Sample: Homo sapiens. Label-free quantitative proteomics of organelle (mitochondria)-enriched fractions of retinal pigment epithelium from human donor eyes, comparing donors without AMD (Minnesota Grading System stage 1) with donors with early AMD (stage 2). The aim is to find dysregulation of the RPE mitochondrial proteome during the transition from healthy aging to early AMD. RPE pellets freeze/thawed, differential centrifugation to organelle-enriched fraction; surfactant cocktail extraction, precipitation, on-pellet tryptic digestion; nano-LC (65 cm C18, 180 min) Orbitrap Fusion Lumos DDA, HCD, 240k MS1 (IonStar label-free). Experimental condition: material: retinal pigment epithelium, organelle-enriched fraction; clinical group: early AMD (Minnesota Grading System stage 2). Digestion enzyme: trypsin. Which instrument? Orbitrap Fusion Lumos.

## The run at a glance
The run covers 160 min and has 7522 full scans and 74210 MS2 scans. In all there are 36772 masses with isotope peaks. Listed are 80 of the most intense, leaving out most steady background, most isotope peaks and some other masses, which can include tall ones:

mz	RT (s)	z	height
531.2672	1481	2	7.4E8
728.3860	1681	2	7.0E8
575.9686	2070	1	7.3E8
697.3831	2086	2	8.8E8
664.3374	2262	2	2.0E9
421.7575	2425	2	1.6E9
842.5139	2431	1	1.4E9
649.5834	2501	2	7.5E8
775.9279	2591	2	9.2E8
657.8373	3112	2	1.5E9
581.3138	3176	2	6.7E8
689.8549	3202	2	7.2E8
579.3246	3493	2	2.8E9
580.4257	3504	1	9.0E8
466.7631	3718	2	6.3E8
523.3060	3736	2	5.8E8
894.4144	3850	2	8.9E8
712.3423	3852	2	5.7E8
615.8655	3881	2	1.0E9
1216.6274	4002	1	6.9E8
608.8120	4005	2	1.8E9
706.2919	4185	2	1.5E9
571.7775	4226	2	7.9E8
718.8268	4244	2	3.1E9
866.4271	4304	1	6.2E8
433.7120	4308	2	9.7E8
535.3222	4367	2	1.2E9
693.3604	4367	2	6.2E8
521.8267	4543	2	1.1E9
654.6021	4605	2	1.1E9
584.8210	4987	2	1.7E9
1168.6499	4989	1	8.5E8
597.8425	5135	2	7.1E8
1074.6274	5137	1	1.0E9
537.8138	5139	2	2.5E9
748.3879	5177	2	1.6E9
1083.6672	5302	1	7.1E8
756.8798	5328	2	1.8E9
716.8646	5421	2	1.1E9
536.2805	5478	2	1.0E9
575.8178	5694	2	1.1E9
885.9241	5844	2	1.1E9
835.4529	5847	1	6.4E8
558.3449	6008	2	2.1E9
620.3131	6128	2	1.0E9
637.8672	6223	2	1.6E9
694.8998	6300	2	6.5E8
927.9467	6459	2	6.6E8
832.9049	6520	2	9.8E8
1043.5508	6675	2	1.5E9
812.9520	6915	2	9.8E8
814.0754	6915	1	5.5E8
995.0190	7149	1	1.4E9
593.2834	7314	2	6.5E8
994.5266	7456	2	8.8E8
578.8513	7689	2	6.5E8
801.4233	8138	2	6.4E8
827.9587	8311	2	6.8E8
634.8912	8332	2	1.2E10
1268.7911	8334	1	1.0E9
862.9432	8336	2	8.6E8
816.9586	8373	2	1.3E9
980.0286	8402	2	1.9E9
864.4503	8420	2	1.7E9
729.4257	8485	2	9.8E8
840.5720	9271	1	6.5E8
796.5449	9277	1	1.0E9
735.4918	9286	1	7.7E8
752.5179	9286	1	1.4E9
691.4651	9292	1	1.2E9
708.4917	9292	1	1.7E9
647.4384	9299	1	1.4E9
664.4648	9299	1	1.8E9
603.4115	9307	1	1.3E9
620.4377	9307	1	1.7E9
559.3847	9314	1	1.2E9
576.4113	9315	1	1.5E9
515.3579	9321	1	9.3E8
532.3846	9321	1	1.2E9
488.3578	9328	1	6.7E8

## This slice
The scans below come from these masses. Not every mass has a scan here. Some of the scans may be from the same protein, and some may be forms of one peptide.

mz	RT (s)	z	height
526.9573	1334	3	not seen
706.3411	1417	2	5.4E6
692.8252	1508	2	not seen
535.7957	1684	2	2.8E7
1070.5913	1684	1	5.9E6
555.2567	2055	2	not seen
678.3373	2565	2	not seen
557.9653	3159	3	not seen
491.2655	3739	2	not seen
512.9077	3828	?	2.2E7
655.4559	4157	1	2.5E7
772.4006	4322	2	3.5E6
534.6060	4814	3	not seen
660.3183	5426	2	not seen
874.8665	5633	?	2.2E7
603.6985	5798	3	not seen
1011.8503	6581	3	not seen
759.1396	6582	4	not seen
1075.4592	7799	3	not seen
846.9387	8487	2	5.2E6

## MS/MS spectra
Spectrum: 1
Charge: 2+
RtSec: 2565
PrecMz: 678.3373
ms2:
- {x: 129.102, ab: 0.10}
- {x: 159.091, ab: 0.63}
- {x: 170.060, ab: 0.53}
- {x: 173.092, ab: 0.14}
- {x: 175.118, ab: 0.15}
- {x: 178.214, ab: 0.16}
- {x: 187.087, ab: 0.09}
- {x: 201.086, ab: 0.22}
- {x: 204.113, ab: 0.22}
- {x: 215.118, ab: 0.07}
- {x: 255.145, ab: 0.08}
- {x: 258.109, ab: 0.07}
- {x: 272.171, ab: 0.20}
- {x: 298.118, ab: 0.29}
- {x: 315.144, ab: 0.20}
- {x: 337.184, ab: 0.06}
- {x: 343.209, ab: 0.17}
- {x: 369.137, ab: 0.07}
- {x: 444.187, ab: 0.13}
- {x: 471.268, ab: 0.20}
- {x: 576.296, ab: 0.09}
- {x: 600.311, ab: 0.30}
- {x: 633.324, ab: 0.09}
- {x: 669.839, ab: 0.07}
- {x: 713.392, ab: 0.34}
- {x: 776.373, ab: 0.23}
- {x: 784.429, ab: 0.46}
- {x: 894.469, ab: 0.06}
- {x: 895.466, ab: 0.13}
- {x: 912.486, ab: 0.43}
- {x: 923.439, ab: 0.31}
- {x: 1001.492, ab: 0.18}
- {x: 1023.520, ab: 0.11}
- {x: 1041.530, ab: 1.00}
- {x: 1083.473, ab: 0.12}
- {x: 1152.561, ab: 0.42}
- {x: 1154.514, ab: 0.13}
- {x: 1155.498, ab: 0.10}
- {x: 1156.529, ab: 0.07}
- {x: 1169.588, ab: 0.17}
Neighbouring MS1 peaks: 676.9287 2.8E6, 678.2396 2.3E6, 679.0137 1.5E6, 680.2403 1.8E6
Proposed peptide: WQEQALEQAPR
Est. probability: 99%
Source protein: Taperin (TPRN, Q4KMQ1)
Ions assigned: 175.118 (y_1) | 272.171 (y_2) | 343.209 (y_3) | 471.268 (y_4) | 600.311 (y_5) | 713.392 (y_6) | 784.429 (y_7) | 912.486 (y_8) | 1041.530 (y_9) | 1169.588 (y_10) | 315.144 (b_2) | 444.187 (b_3) | 255.145 (y_2-NH3) | 894.469 (y_8-H2O) | 895.466 (y_8-NH3) | 1023.520 (y_9-H2O) | 1152.561 (y_10-NH3) | 576.296 (y_10-H2O^2) | 298.118 (b_2-NH3) | 258.109 (internal QE) | 159.091 (immonium W)

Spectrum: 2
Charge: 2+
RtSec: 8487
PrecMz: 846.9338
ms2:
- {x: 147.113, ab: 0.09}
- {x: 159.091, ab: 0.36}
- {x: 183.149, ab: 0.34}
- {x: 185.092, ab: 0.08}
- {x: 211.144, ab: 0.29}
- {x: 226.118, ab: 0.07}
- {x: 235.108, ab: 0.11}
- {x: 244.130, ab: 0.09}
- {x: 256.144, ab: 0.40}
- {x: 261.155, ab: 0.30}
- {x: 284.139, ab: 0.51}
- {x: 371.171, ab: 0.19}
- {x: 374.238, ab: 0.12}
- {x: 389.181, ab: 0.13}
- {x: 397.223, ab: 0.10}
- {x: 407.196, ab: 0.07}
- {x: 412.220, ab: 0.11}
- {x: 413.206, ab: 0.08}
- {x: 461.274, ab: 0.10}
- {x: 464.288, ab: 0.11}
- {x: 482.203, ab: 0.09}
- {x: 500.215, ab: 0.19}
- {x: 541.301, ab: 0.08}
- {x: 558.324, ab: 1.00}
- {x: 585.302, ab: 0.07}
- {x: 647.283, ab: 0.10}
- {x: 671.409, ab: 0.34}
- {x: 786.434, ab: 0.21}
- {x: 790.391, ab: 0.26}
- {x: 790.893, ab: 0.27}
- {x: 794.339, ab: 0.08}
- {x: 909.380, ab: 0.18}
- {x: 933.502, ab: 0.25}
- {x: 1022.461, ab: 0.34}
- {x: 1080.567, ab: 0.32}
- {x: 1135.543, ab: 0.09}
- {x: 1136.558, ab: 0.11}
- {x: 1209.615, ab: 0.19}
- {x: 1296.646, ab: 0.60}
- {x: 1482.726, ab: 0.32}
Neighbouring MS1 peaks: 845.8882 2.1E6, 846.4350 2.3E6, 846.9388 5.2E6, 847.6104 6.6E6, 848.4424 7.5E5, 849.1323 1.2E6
Proposed peptide: IPWSEFFDLPSLNK
Est. probability: 99%
Source protein: GDP-fucose protein O-fucosyltransferase 2 (POFUT2, Q9Y2G5)
Ions assigned: 147.113 (y_1) | 261.155 (y_2) | 374.238 (y_3) | 461.274 (y_4) | 558.324 (y_5) | 671.409 (y_6) | 786.434 (y_7) | 933.502 (y_8) | 1080.567 (y_9) | 1209.615 (y_10) | 1296.646 (y_11) | 1482.726 (y_12) | 790.391 (y_13^2) | 211.144 (b_2) | 397.223 (b_3) | 1022.461 (b_8) | 1135.543 (b_9) | 244.130 (y_2-NH3) | 541.301 (y_5-NH3) | 183.149 (a_2) | 185.092 (internal PS) | 256.144 (internal PW-CO) | 284.139 (internal PW) | 371.171 (internal PWS) | 412.220 (internal PSLN) | 413.206 (internal DLPS) | 500.215 (internal PWSE) | 647.283 (internal PWSEF) | 159.091 (immonium W) | 790.893 (y_13^2 iso1)

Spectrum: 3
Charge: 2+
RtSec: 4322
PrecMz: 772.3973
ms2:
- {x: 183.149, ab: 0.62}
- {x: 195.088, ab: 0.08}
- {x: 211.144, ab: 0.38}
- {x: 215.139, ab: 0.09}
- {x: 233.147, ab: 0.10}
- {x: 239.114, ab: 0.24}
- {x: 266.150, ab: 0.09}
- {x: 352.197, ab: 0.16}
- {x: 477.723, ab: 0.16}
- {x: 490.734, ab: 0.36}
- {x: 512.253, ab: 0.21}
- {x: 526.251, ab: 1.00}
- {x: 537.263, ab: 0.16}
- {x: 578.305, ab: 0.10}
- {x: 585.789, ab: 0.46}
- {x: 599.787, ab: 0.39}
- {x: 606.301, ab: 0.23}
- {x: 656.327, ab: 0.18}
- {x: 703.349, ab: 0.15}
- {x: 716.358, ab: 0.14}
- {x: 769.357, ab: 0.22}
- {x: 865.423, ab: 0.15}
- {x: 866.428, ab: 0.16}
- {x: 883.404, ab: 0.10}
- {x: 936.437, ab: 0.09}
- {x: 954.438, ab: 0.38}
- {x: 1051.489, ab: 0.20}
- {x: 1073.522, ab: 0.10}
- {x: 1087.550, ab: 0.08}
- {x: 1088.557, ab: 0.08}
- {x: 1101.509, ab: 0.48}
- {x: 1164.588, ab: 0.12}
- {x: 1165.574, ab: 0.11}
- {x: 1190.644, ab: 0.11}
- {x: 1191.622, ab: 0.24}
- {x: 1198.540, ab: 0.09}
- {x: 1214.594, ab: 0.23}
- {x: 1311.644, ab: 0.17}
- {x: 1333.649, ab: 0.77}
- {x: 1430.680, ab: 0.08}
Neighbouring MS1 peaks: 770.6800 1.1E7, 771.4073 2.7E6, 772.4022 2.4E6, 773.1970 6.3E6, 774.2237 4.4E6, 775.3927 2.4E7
Proposed peptide: LPPATQAHYGGAFLT
Est. probability: 85%
Not ruled out: something else, probability 15%
Source protein: Retinol dehydrogenase 5 (RDH5, Q92781)
Ions assigned: 233.147 (y_2) | 865.423 (y_8) | 1165.574 (y_11) | 1333.649 (y_13) | 1430.680 (y_14) | 211.144 (b_2) | 1164.588 (b_12) | 1311.644 (b_13) | 656.327 (b_13^2) | 215.139 (y_2-H2O) | 183.149 (a_2) | 266.150 (internal PPA) | 606.301 (internal PATQAH) | 866.428 (y_8 iso1)

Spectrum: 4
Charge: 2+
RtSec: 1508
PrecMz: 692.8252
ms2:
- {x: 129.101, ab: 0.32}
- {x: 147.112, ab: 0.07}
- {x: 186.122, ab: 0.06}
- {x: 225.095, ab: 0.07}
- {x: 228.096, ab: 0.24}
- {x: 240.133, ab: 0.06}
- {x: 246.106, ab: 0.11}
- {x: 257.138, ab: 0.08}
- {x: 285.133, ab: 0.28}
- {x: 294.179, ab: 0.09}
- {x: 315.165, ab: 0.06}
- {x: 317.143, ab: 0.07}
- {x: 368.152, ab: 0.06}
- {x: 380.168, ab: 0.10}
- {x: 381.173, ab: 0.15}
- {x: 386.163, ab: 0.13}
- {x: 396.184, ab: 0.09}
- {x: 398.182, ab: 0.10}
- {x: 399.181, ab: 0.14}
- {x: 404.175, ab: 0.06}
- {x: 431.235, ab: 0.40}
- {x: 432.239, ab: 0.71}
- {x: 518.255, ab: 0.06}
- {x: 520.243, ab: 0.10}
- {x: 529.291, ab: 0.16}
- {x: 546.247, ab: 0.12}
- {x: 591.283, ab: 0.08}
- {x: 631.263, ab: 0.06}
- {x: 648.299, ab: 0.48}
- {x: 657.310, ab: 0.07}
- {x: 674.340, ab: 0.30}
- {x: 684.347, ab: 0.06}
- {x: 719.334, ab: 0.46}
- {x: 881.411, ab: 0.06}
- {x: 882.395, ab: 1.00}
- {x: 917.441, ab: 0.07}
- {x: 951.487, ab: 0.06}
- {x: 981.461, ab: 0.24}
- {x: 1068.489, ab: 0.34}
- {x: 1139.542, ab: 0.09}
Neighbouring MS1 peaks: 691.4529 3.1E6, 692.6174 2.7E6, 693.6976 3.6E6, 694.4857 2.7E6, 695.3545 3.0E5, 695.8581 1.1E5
Proposed peptide: SSAASVYAGAGGSGSR
Est. probability: 99%
Source protein: Keratin, type I cytoskeletal 18 (KRT18, P05783) (or a close relative)
Ions assigned: 520.243 (y_6) | 591.283 (y_7) | 648.299 (y_8) | 719.334 (y_9) | 882.395 (y_10) | 981.461 (y_11) | 1068.489 (y_12) | 1139.542 (y_13) | 246.106 (b_3) | 317.143 (b_4) | 404.175 (b_5) | 631.263 (y_8-NH3) | 228.096 (b_3-H2O) | 386.163 (b_5-H2O)

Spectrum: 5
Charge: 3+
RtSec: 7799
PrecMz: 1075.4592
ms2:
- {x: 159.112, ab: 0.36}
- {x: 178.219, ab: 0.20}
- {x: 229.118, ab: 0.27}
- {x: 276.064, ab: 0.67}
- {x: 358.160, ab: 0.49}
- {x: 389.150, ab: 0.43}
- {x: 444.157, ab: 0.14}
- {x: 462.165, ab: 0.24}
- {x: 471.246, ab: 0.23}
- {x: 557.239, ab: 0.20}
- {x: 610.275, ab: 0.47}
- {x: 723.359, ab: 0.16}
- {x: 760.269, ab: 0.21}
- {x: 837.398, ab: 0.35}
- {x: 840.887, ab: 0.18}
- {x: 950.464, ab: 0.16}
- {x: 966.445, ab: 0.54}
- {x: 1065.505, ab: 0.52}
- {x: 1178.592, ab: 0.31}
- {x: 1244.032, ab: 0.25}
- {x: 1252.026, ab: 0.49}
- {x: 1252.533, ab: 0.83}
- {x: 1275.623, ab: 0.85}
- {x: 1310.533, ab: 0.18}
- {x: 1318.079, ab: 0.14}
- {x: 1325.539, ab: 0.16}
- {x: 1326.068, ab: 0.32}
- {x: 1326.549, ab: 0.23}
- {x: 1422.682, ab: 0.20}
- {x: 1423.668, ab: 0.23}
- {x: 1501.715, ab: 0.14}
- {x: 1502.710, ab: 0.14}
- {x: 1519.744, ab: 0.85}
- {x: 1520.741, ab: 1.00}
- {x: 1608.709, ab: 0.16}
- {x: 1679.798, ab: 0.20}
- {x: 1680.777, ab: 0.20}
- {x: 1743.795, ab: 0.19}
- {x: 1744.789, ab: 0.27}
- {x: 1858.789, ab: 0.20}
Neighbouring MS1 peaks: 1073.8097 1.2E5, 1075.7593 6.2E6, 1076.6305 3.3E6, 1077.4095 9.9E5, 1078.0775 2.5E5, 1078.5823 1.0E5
Proposed peptide: SVC[Carbamidomethyl]DLFPSYC[Carbamidomethyl]HN[Deamidated]GGQC[Carbamidomethyl]YLVENIGAFC[Carbamidomethyl]R
Est. probability: 90%
Source protein: Chondroitin sulfate proteoglycan 5 (CSPG5, O95196)
Ions assigned: 610.275 (y_5) | 723.359 (y_6) | 837.398 (y_7) | 966.445 (y_8) | 1065.505 (y_9) | 1178.592 (y_10) | 1501.715 (y_12) | 1743.795 (y_15) | 1858.789 (y_16) | 1252.026 (y_21^2) | 462.165 (b_4) | 444.157 (b_4-H2O) | 557.239 (b_5-H2O) | 159.112 (a_2) | 389.150 (internal C[Carbamidomethyl]DL) | 760.269 (internal PSYC[Carbamidomethyl]HN[Deamidated]) | 1252.533 (y_21^2 iso1) | 1502.710 (y_12 iso1) | 1744.789 (y_15 iso1)

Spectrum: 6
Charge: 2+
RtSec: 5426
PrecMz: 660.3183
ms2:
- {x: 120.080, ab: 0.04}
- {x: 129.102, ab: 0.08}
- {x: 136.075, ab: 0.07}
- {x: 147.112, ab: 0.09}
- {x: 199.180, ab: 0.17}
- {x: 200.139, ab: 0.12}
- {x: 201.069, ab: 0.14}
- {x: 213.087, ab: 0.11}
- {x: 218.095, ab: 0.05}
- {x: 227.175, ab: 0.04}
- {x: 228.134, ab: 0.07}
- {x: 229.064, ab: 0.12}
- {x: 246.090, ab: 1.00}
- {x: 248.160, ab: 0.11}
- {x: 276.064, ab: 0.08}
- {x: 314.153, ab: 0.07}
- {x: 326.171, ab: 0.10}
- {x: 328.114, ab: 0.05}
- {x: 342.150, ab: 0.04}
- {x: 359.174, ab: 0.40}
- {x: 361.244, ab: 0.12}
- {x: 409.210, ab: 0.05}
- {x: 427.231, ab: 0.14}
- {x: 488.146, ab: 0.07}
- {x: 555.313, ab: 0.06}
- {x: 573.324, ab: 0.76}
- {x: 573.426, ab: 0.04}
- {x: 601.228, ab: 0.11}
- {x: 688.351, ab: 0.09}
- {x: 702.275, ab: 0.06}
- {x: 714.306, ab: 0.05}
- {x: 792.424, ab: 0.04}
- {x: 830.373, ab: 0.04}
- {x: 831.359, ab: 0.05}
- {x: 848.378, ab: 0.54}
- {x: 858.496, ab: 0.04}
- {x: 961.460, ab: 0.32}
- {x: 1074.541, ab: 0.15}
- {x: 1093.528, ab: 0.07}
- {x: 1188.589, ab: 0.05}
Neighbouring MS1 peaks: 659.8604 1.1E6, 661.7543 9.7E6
Proposed peptide: MNLIC[Carbamidomethyl]DPDLTK
Est. probability: 99%
Source protein: Retinol dehydrogenase 5 (RDH5, Q92781)
Ions assigned: 147.112 (y_1) | 248.160 (y_2) | 361.244 (y_3) | 573.324 (y_5) | 688.351 (y_6) | 848.378 (y_7) | 961.460 (y_8) | 1074.541 (y_9) | 1188.589 (y_10) | 246.090 (b_2) | 359.174 (b_3) | 129.102 (y_1-H2O) | 555.313 (y_5-H2O) | 830.373 (y_7-H2O) | 831.359 (y_7-NH3) | 229.064 (b_2-NH3) | 342.150 (b_3-NH3) | 218.095 (a_2) | 199.180 (internal LI-CO) | 200.139 (internal NL-CO) | 213.087 (internal DP) | 227.175 (internal LI) | 228.134 (internal NL) | 276.064 (internal C[Carbamidomethyl]D) | 326.171 (internal PDL) | 328.114 (internal DPD) | 488.146 (internal C[Carbamidomethyl]DPD)

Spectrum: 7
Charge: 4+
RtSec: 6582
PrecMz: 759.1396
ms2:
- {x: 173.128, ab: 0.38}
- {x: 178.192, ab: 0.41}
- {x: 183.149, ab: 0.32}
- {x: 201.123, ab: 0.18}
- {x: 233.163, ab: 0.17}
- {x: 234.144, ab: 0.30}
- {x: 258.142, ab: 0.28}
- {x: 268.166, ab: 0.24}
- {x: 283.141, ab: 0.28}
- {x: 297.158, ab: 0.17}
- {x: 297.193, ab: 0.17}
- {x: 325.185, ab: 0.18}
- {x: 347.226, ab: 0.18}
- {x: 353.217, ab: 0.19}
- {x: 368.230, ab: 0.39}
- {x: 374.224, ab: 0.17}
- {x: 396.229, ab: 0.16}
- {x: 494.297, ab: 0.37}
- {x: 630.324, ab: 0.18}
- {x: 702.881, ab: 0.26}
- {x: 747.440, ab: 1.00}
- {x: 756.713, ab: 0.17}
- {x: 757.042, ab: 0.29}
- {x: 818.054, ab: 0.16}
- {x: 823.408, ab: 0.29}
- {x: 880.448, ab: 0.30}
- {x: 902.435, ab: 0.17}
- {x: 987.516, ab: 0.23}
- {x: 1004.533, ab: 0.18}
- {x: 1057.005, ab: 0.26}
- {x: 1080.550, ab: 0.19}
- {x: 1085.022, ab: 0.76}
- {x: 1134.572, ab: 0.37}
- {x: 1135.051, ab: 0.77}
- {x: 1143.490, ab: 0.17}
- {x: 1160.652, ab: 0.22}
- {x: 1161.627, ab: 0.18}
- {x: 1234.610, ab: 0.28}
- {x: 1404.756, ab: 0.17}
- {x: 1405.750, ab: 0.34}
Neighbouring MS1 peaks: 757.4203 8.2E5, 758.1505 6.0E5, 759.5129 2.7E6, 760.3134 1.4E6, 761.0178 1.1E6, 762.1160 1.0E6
Proposed peptide: AGGPLGLSIVGGSDHSSHPFGVQEPGVFISK
Est. probability: 90%
Source protein: Protein scribble homolog (SCRIB, Q14160)
Ions assigned: 234.144 (y_2) | 347.226 (y_3) | 494.297 (y_4) | 747.440 (y_7) | 374.224 (y_7^2) | 1004.533 (y_9) | 1160.652 (y_11) | 1404.756 (y_13) | 702.881 (y_13^2) | 1085.022 (y_21^2) | 1134.572 (y_22^2) | 756.713 (y_22^3) | 1234.610 (y_24^2) | 823.408 (y_24^3) | 283.141 (b_4) | 396.229 (b_5) | 987.516 (y_9-NH3) | 1135.051 (b_24-H2O^2) | 368.230 (a_5) | 173.128 (internal LS-CO) | 201.123 (internal LS) | 268.166 (internal GPL) | 325.185 (internal GGPL) | 757.042 (y_22^3 iso1)

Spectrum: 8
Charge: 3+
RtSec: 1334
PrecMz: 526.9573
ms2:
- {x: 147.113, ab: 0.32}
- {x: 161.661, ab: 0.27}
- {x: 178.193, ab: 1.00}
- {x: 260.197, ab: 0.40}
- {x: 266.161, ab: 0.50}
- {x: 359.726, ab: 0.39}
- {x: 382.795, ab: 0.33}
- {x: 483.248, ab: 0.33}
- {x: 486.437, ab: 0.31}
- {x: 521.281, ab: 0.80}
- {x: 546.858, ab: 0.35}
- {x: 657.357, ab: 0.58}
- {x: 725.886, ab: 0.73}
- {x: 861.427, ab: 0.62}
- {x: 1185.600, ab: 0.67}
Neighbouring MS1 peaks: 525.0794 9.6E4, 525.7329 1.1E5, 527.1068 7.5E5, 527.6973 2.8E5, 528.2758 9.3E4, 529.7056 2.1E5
Proposed peptide: KHKPQVSQQEELK
Est. probability: 99%
Source protein: Ubiquinol-cytochrome c reductase complex assembly factor 6 (UQCC6, Q69YU5)
Ions assigned: 147.113 (y_1) | 260.197 (y_2) | 861.427 (y_7) | 1185.600 (y_10) | 657.357 (y_11^2) | 725.886 (y_12^2) | 266.161 (b_2) | 359.726 (b_6^2) | 521.281 (prec-NH3^3)

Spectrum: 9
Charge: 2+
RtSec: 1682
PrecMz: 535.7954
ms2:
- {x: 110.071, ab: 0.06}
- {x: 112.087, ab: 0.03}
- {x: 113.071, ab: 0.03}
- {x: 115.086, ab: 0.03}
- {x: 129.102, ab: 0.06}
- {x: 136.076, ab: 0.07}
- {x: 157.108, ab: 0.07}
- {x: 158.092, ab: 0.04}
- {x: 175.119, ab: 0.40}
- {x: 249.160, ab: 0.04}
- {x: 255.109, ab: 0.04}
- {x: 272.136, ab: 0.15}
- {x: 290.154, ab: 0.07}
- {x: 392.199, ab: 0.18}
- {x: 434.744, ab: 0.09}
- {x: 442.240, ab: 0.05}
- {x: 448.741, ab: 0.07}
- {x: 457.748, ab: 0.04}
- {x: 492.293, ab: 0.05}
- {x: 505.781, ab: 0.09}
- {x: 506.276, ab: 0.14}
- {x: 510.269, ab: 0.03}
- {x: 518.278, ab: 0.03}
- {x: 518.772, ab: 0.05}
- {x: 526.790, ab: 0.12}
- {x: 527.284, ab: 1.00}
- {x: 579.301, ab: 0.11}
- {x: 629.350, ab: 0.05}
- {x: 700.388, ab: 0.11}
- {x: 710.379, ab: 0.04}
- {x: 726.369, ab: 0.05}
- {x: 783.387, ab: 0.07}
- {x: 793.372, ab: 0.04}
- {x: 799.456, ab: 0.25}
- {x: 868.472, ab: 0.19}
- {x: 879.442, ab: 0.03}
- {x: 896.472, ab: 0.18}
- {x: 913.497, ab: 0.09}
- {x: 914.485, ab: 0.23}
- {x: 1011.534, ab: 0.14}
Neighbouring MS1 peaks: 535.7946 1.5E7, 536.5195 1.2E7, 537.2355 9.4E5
Proposed peptide: RDVAHFGIR
Est. probability: 99%
Source protein: Retinol dehydrogenase 5 (RDH5, Q92781)
Ions assigned: 175.119 (y_1) | 492.293 (y_4) | 629.350 (y_5) | 700.388 (y_6) | 799.456 (y_7) | 914.485 (y_8) | 457.748 (y_8^2) | 272.136 (b_2) | 442.240 (b_4) | 579.301 (b_5) | 290.154 (b_5^2) | 726.369 (b_6) | 783.387 (b_7) | 392.199 (b_7^2) | 896.472 (b_8) | 448.741 (b_8^2) | 157.108 (y_1-H2O) | 158.092 (y_1-NH3) | 255.109 (b_2-NH3) | 879.442 (b_8-NH3) | 526.790 (prec-H2O^2) | 527.284 (prec-NH3^2) | 110.071 (immonium H) | 112.087 (immonium R-NH3)

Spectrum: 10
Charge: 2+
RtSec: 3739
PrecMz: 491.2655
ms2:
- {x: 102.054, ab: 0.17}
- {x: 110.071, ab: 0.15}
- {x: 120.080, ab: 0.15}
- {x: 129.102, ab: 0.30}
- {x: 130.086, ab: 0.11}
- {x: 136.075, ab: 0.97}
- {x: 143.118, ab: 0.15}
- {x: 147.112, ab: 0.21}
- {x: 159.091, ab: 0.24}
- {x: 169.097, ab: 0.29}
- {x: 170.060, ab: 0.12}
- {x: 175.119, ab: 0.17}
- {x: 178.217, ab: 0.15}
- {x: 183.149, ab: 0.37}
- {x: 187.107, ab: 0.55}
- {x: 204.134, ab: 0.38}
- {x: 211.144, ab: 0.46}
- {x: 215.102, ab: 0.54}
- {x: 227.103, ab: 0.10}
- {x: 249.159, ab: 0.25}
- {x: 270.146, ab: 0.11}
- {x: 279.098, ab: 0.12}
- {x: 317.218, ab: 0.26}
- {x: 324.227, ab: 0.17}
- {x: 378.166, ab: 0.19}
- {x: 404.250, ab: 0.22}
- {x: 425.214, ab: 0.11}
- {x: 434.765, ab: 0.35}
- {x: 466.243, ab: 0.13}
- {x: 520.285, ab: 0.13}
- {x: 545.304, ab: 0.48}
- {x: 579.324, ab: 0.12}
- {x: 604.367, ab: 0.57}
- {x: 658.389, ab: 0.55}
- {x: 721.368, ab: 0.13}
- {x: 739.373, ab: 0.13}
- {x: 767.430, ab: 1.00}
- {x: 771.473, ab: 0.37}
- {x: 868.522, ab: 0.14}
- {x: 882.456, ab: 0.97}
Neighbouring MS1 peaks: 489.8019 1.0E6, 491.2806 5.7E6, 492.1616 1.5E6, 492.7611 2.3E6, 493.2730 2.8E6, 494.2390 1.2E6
Proposed peptide: VDYLSSLGK
Est. probability: 99%
Source protein: Flotillin-2 (FLOT2, Q14254)
Ions assigned: 147.112 (y_1) | 204.134 (y_2) | 317.218 (y_3) | 404.250 (y_4) | 604.367 (y_6) | 767.430 (y_7) | 882.456 (y_8) | 215.102 (b_2) | 378.166 (b_3) | 129.102 (y_1-H2O) | 130.086 (y_1-NH3) | 187.107 (a_2) | 279.098 (internal DY) | 136.075 (immonium Y)

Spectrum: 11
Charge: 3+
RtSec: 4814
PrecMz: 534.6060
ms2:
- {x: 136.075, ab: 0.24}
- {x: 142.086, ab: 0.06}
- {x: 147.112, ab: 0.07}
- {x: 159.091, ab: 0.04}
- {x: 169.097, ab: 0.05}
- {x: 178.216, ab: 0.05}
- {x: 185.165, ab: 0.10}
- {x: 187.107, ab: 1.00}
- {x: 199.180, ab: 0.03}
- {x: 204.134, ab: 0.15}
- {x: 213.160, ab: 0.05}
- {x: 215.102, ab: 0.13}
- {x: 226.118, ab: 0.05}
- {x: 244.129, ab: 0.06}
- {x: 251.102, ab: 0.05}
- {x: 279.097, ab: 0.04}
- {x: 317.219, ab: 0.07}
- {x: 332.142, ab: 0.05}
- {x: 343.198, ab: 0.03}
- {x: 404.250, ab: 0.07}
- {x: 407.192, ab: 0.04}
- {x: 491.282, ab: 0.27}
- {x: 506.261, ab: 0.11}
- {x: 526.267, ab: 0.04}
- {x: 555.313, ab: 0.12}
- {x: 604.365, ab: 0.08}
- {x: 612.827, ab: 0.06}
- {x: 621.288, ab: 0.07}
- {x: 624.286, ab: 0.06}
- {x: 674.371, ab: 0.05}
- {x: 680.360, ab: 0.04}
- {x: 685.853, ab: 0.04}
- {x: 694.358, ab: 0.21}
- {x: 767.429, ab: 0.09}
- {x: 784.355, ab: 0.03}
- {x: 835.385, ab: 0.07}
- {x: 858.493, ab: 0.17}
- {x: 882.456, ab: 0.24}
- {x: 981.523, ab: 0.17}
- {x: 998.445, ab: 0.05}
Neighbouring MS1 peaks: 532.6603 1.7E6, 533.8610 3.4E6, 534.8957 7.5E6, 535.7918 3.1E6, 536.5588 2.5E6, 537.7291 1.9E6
Against scan 10, this peptide measures about 620.28 Da heavier. Shared peaks include that scan's y_1, y_2, y_3, y_4, y_6, y_7 and y_8. Shifted by that mass: that scan's b_2 to 835.385 (b_7 here), b_3 to 998.445 (b_8 here).
Proposed peptide: DVYDKVDYLSSLGK
Est. probability: 99%
Source protein: Flotillin-2 (FLOT2, Q14254)
Ions assigned: 147.112 (y_1) | 204.134 (y_2) | 317.219 (y_3) | 404.250 (y_4) | 491.282 (y_5) | 604.365 (y_6) | 767.429 (y_7) | 882.456 (y_8) | 981.523 (y_9) | 555.313 (y_10^2) | 612.827 (y_11^2) | 694.358 (y_12^2) | 215.102 (b_2) | 621.288 (b_5) | 835.385 (b_7) | 998.445 (b_8) | 187.107 (a_2) | 244.129 (internal DK) | 251.102 (internal YD-CO) | 279.097 (internal YD) | 343.198 (internal DKV) | 407.192 (internal YDK) | 506.261 (internal VYDK) | 136.075 (immonium Y)

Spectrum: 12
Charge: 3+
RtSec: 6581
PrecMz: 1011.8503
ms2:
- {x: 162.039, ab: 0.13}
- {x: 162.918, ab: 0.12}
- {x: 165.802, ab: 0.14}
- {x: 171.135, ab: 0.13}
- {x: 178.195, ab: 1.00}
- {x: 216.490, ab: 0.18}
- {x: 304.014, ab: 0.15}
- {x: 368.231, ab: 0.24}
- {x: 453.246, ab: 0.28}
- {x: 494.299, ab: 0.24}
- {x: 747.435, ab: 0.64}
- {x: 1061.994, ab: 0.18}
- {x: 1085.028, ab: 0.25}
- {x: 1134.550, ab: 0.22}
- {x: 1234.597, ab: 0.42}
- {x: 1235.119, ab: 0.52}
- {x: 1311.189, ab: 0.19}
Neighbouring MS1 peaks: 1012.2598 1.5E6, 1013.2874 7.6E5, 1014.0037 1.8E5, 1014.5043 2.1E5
The same neutral mass as scan 7, in a different charge state and at about the same time. Recurring here: scan 7's y_4, y_7, y_21^2, y_22^2 and y_24^2.
Proposed peptide: AGGPLGLSIVGGSDHSSHPFGVQEPGVFISK
Est. probability: 60%
Not ruled out: something else, probability 40%
Source protein: Protein scribble homolog (SCRIB, Q14160), if the peptide is right
Ions assigned: 494.299 (y_4) | 747.435 (y_7) | 1085.028 (y_21^2) | 1134.550 (y_22^2) | 1234.597 (y_24^2) | 453.246 (b_6)

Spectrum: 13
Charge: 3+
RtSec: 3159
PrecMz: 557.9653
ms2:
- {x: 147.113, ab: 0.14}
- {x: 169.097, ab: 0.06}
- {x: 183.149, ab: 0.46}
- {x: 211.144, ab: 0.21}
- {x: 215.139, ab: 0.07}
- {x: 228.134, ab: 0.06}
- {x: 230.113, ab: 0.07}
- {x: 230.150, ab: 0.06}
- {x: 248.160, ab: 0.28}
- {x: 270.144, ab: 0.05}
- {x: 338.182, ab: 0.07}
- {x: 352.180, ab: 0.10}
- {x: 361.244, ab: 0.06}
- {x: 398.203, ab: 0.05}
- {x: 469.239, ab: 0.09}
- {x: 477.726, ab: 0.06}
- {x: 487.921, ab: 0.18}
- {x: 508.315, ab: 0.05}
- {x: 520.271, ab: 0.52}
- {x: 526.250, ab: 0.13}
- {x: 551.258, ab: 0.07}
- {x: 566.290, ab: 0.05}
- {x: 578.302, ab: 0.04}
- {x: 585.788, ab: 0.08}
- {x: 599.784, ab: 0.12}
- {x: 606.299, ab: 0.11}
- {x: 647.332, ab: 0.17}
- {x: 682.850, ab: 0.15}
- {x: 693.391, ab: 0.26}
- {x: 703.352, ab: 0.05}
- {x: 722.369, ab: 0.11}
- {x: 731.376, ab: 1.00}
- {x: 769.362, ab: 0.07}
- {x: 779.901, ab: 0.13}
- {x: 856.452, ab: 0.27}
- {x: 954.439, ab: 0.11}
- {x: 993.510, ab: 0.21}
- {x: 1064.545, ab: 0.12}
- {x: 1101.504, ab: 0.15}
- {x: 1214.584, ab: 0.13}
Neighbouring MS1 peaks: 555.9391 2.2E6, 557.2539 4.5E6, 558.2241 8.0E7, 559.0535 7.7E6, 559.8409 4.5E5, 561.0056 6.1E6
Against scan 3, this peptide measures about 128.09 Da heavier. The peaks in common include that scan's b_2. Shifted by that mass: scan 3's y_2 to 361.244 (y_3 here), y_8 to 993.510 (y_9 here).
Proposed peptide: LPPATQAHYGGAFLTK
Est. probability: 99%
Source protein: Retinol dehydrogenase 5 (RDH5, Q92781)
Ions assigned: 147.113 (y_1) | 248.160 (y_2) | 361.244 (y_3) | 508.315 (y_4) | 693.391 (y_7) | 856.452 (y_8) | 993.510 (y_9) | 1064.545 (y_10) | 647.332 (y_12^2) | 682.850 (y_13^2) | 731.376 (y_14^2) | 487.921 (y_14^3) | 779.901 (y_15^2) | 520.271 (y_15^3) | 211.144 (b_2) | 230.150 (y_2-H2O) | 722.369 (y_14-H2O^2) | 183.149 (a_2) | 169.097 (internal PA) | 215.139 (internal LT) | 230.113 (internal TQ) | 270.144 (internal PAT) | 398.203 (internal PATQ) | 469.239 (internal PATQA) | 566.290 (internal PPATQA) | 606.299 (internal PATQAH)

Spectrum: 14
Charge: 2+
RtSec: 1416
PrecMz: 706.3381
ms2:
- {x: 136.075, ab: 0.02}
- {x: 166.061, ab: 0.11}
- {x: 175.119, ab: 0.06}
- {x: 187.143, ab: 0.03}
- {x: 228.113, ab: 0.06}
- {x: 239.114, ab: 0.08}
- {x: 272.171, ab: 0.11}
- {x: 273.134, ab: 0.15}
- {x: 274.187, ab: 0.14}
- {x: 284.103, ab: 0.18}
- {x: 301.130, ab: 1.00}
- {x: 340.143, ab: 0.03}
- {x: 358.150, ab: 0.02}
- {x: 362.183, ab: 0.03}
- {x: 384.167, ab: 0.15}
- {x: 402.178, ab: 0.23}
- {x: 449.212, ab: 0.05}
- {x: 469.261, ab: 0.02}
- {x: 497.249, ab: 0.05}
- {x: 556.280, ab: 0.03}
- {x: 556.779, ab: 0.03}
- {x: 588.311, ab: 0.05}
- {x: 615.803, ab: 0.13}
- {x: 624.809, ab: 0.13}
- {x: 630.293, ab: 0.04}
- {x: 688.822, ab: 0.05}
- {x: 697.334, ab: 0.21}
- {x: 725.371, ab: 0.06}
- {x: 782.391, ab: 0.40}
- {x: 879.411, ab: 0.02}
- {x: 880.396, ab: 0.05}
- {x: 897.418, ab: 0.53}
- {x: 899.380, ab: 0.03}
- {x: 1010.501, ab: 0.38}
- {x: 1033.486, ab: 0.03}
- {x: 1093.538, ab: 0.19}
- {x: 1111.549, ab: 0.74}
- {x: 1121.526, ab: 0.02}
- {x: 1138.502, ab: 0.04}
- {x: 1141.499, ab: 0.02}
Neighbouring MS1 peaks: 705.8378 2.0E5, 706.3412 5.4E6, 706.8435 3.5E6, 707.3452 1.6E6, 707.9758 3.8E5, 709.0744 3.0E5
Proposed peptide: YHTIN[Deamidated]GHNAEVR
Est. probability: 99%
Source protein: Heterogeneous nuclear ribonucleoproteins A2/B1 (HNRNPA2B1, P22626)
Ions assigned: 175.119 (y_1) | 274.187 (y_2) | 588.311 (y_5) | 725.371 (y_6) | 782.391 (y_7) | 897.418 (y_8) | 449.212 (y_8^2) | 1010.501 (y_9) | 1111.549 (y_10) | 556.280 (y_10^2) | 624.809 (y_11^2) | 301.130 (b_2) | 402.178 (b_3) | 630.293 (b_5) | 1138.502 (b_10) | 879.411 (y_8-H2O) | 880.396 (y_8-NH3) | 1093.538 (y_10-H2O) | 615.803 (y_11-H2O^2) | 384.167 (b_3-H2O) | 497.249 (b_4-H2O) | 273.134 (a_2) | 697.334 (prec-H2O^2) | 239.114 (internal HT) | 136.075 (immonium Y) | 556.779 (y_10^2 iso1)

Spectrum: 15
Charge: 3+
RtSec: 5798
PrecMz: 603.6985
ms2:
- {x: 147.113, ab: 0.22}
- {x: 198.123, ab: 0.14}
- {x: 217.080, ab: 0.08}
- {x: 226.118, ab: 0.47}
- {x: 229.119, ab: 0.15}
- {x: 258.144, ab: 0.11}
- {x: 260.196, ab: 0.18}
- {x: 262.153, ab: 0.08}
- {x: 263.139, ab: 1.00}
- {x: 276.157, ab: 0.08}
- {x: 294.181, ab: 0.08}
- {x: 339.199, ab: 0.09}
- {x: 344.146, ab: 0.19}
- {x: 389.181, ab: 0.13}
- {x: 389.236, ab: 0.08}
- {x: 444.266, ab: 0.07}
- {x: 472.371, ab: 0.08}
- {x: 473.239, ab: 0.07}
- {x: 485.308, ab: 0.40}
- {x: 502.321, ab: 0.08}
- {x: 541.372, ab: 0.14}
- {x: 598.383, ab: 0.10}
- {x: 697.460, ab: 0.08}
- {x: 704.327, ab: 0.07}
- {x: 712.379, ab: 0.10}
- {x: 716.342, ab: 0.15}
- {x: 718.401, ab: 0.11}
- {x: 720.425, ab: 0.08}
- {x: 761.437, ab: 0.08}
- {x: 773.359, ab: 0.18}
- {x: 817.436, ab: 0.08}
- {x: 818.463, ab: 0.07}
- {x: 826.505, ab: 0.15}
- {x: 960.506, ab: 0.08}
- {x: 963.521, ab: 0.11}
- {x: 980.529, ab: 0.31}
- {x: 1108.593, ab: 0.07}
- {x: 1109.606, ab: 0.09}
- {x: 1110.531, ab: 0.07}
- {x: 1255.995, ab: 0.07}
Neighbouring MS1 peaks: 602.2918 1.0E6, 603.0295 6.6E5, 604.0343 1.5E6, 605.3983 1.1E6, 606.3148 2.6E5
Proposed peptide: KVTLVVGASQDIIPQLK
Est. probability: 90%
Source protein: Catechol O-methyltransferase (COMT, P21964)
Ions assigned: 147.113 (y_1) | 260.196 (y_2) | 485.308 (y_4) | 826.505 (y_7) | 541.372 (b_5) | 697.460 (b_7)

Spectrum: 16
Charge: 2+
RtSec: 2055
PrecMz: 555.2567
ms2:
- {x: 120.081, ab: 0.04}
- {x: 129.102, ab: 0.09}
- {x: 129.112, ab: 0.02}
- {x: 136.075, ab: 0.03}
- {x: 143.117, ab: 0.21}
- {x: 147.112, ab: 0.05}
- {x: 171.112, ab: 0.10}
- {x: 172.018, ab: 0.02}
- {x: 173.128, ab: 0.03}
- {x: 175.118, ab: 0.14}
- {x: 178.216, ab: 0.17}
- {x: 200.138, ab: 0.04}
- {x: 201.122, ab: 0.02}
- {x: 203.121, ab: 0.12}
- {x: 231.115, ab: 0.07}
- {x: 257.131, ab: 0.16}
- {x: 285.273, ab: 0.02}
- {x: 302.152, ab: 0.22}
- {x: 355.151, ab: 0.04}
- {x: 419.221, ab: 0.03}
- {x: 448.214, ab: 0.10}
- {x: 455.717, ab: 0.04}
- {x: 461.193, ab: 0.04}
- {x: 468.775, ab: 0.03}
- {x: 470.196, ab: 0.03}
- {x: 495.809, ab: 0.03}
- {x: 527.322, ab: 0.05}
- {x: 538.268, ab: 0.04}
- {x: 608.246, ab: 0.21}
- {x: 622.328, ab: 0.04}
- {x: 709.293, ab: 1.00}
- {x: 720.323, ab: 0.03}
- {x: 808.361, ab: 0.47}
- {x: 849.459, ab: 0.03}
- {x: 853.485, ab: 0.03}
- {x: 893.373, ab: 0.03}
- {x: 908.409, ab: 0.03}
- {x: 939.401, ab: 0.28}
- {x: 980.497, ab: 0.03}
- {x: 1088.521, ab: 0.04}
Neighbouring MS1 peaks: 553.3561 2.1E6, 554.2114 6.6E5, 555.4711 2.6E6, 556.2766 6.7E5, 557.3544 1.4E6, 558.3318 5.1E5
Proposed peptide: GLMVTC[Carbamidomethyl]GTDR
Est. probability: 99%
Source protein: WD repeat and FYVE domain-containing protein 1 (WDFY1, Q8IWB7)
Ions assigned: 175.118 (y_1) | 448.214 (y_4) | 608.246 (y_5) | 709.293 (y_6) | 355.151 (y_6^2) | 808.361 (y_7) | 939.401 (y_8) | 171.112 (b_2) | 302.152 (b_3) | 143.117 (a_2) | 173.128 (internal VT-CO) | 201.122 (internal VT) | 203.121 (internal MV-CO) | 231.115 (internal MV) | 129.112 (immonium R)

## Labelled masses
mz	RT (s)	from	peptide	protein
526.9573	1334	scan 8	KHKPQVSQQEELK	UQCC6
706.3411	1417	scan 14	YHTIN[Deamidated]GHNAEVR	HNRNPA2B1
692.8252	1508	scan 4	SSAASVYAGAGGSGSR	KRT18 (or a close relative)
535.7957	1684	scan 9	RDVAHFGIR	RDH5
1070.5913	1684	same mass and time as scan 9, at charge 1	RDVAHFGIR	RDH5
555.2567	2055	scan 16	GLMVTC[Carbamidomethyl]GTDR	WDFY1
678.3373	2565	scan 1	WQEQALEQAPR	TPRN
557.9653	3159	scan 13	LPPATQAHYGGAFLTK	RDH5
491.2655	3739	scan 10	VDYLSSLGK	FLOT2
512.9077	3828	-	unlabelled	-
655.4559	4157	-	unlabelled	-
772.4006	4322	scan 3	LPPATQAHYGGAFLT	RDH5
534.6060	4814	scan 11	DVYDKVDYLSSLGK	FLOT2
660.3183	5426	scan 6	MNLIC[Carbamidomethyl]DPDLTK	RDH5
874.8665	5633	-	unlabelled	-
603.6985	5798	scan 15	KVTLVVGASQDIIPQLK	COMT
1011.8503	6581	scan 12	AGGPLGLSIVGGSDHSSHPFGVQEPGVFISK (uncertain)	SCRIB, if the peptide is right
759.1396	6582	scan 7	AGGPLGLSIVGGSDHSSHPFGVQEPGVFISK	SCRIB
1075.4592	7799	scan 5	SVC[Carbamidomethyl]DLFPSYC[Carbamidomethyl]HN[Deamidated]GGQC[Carbamidomethyl]YLVENIGAFC[Carbamidomethyl]R	CSPG5
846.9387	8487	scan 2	IPWSEFFDLPSLNK	POFUT2

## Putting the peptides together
- Scans 3, 6, 9 and 13: 4 peptides of Retinol dehydrogenase 5 (RDH5, Q92781). These scans cover residues 191-199, 229-244 and 253-263 of its 318 residues.
- Scans 10 and 11: 2 peptides of Flotillin-2 (FLOT2, Q14254). These scans cover residues 156-169 of its 428 residues.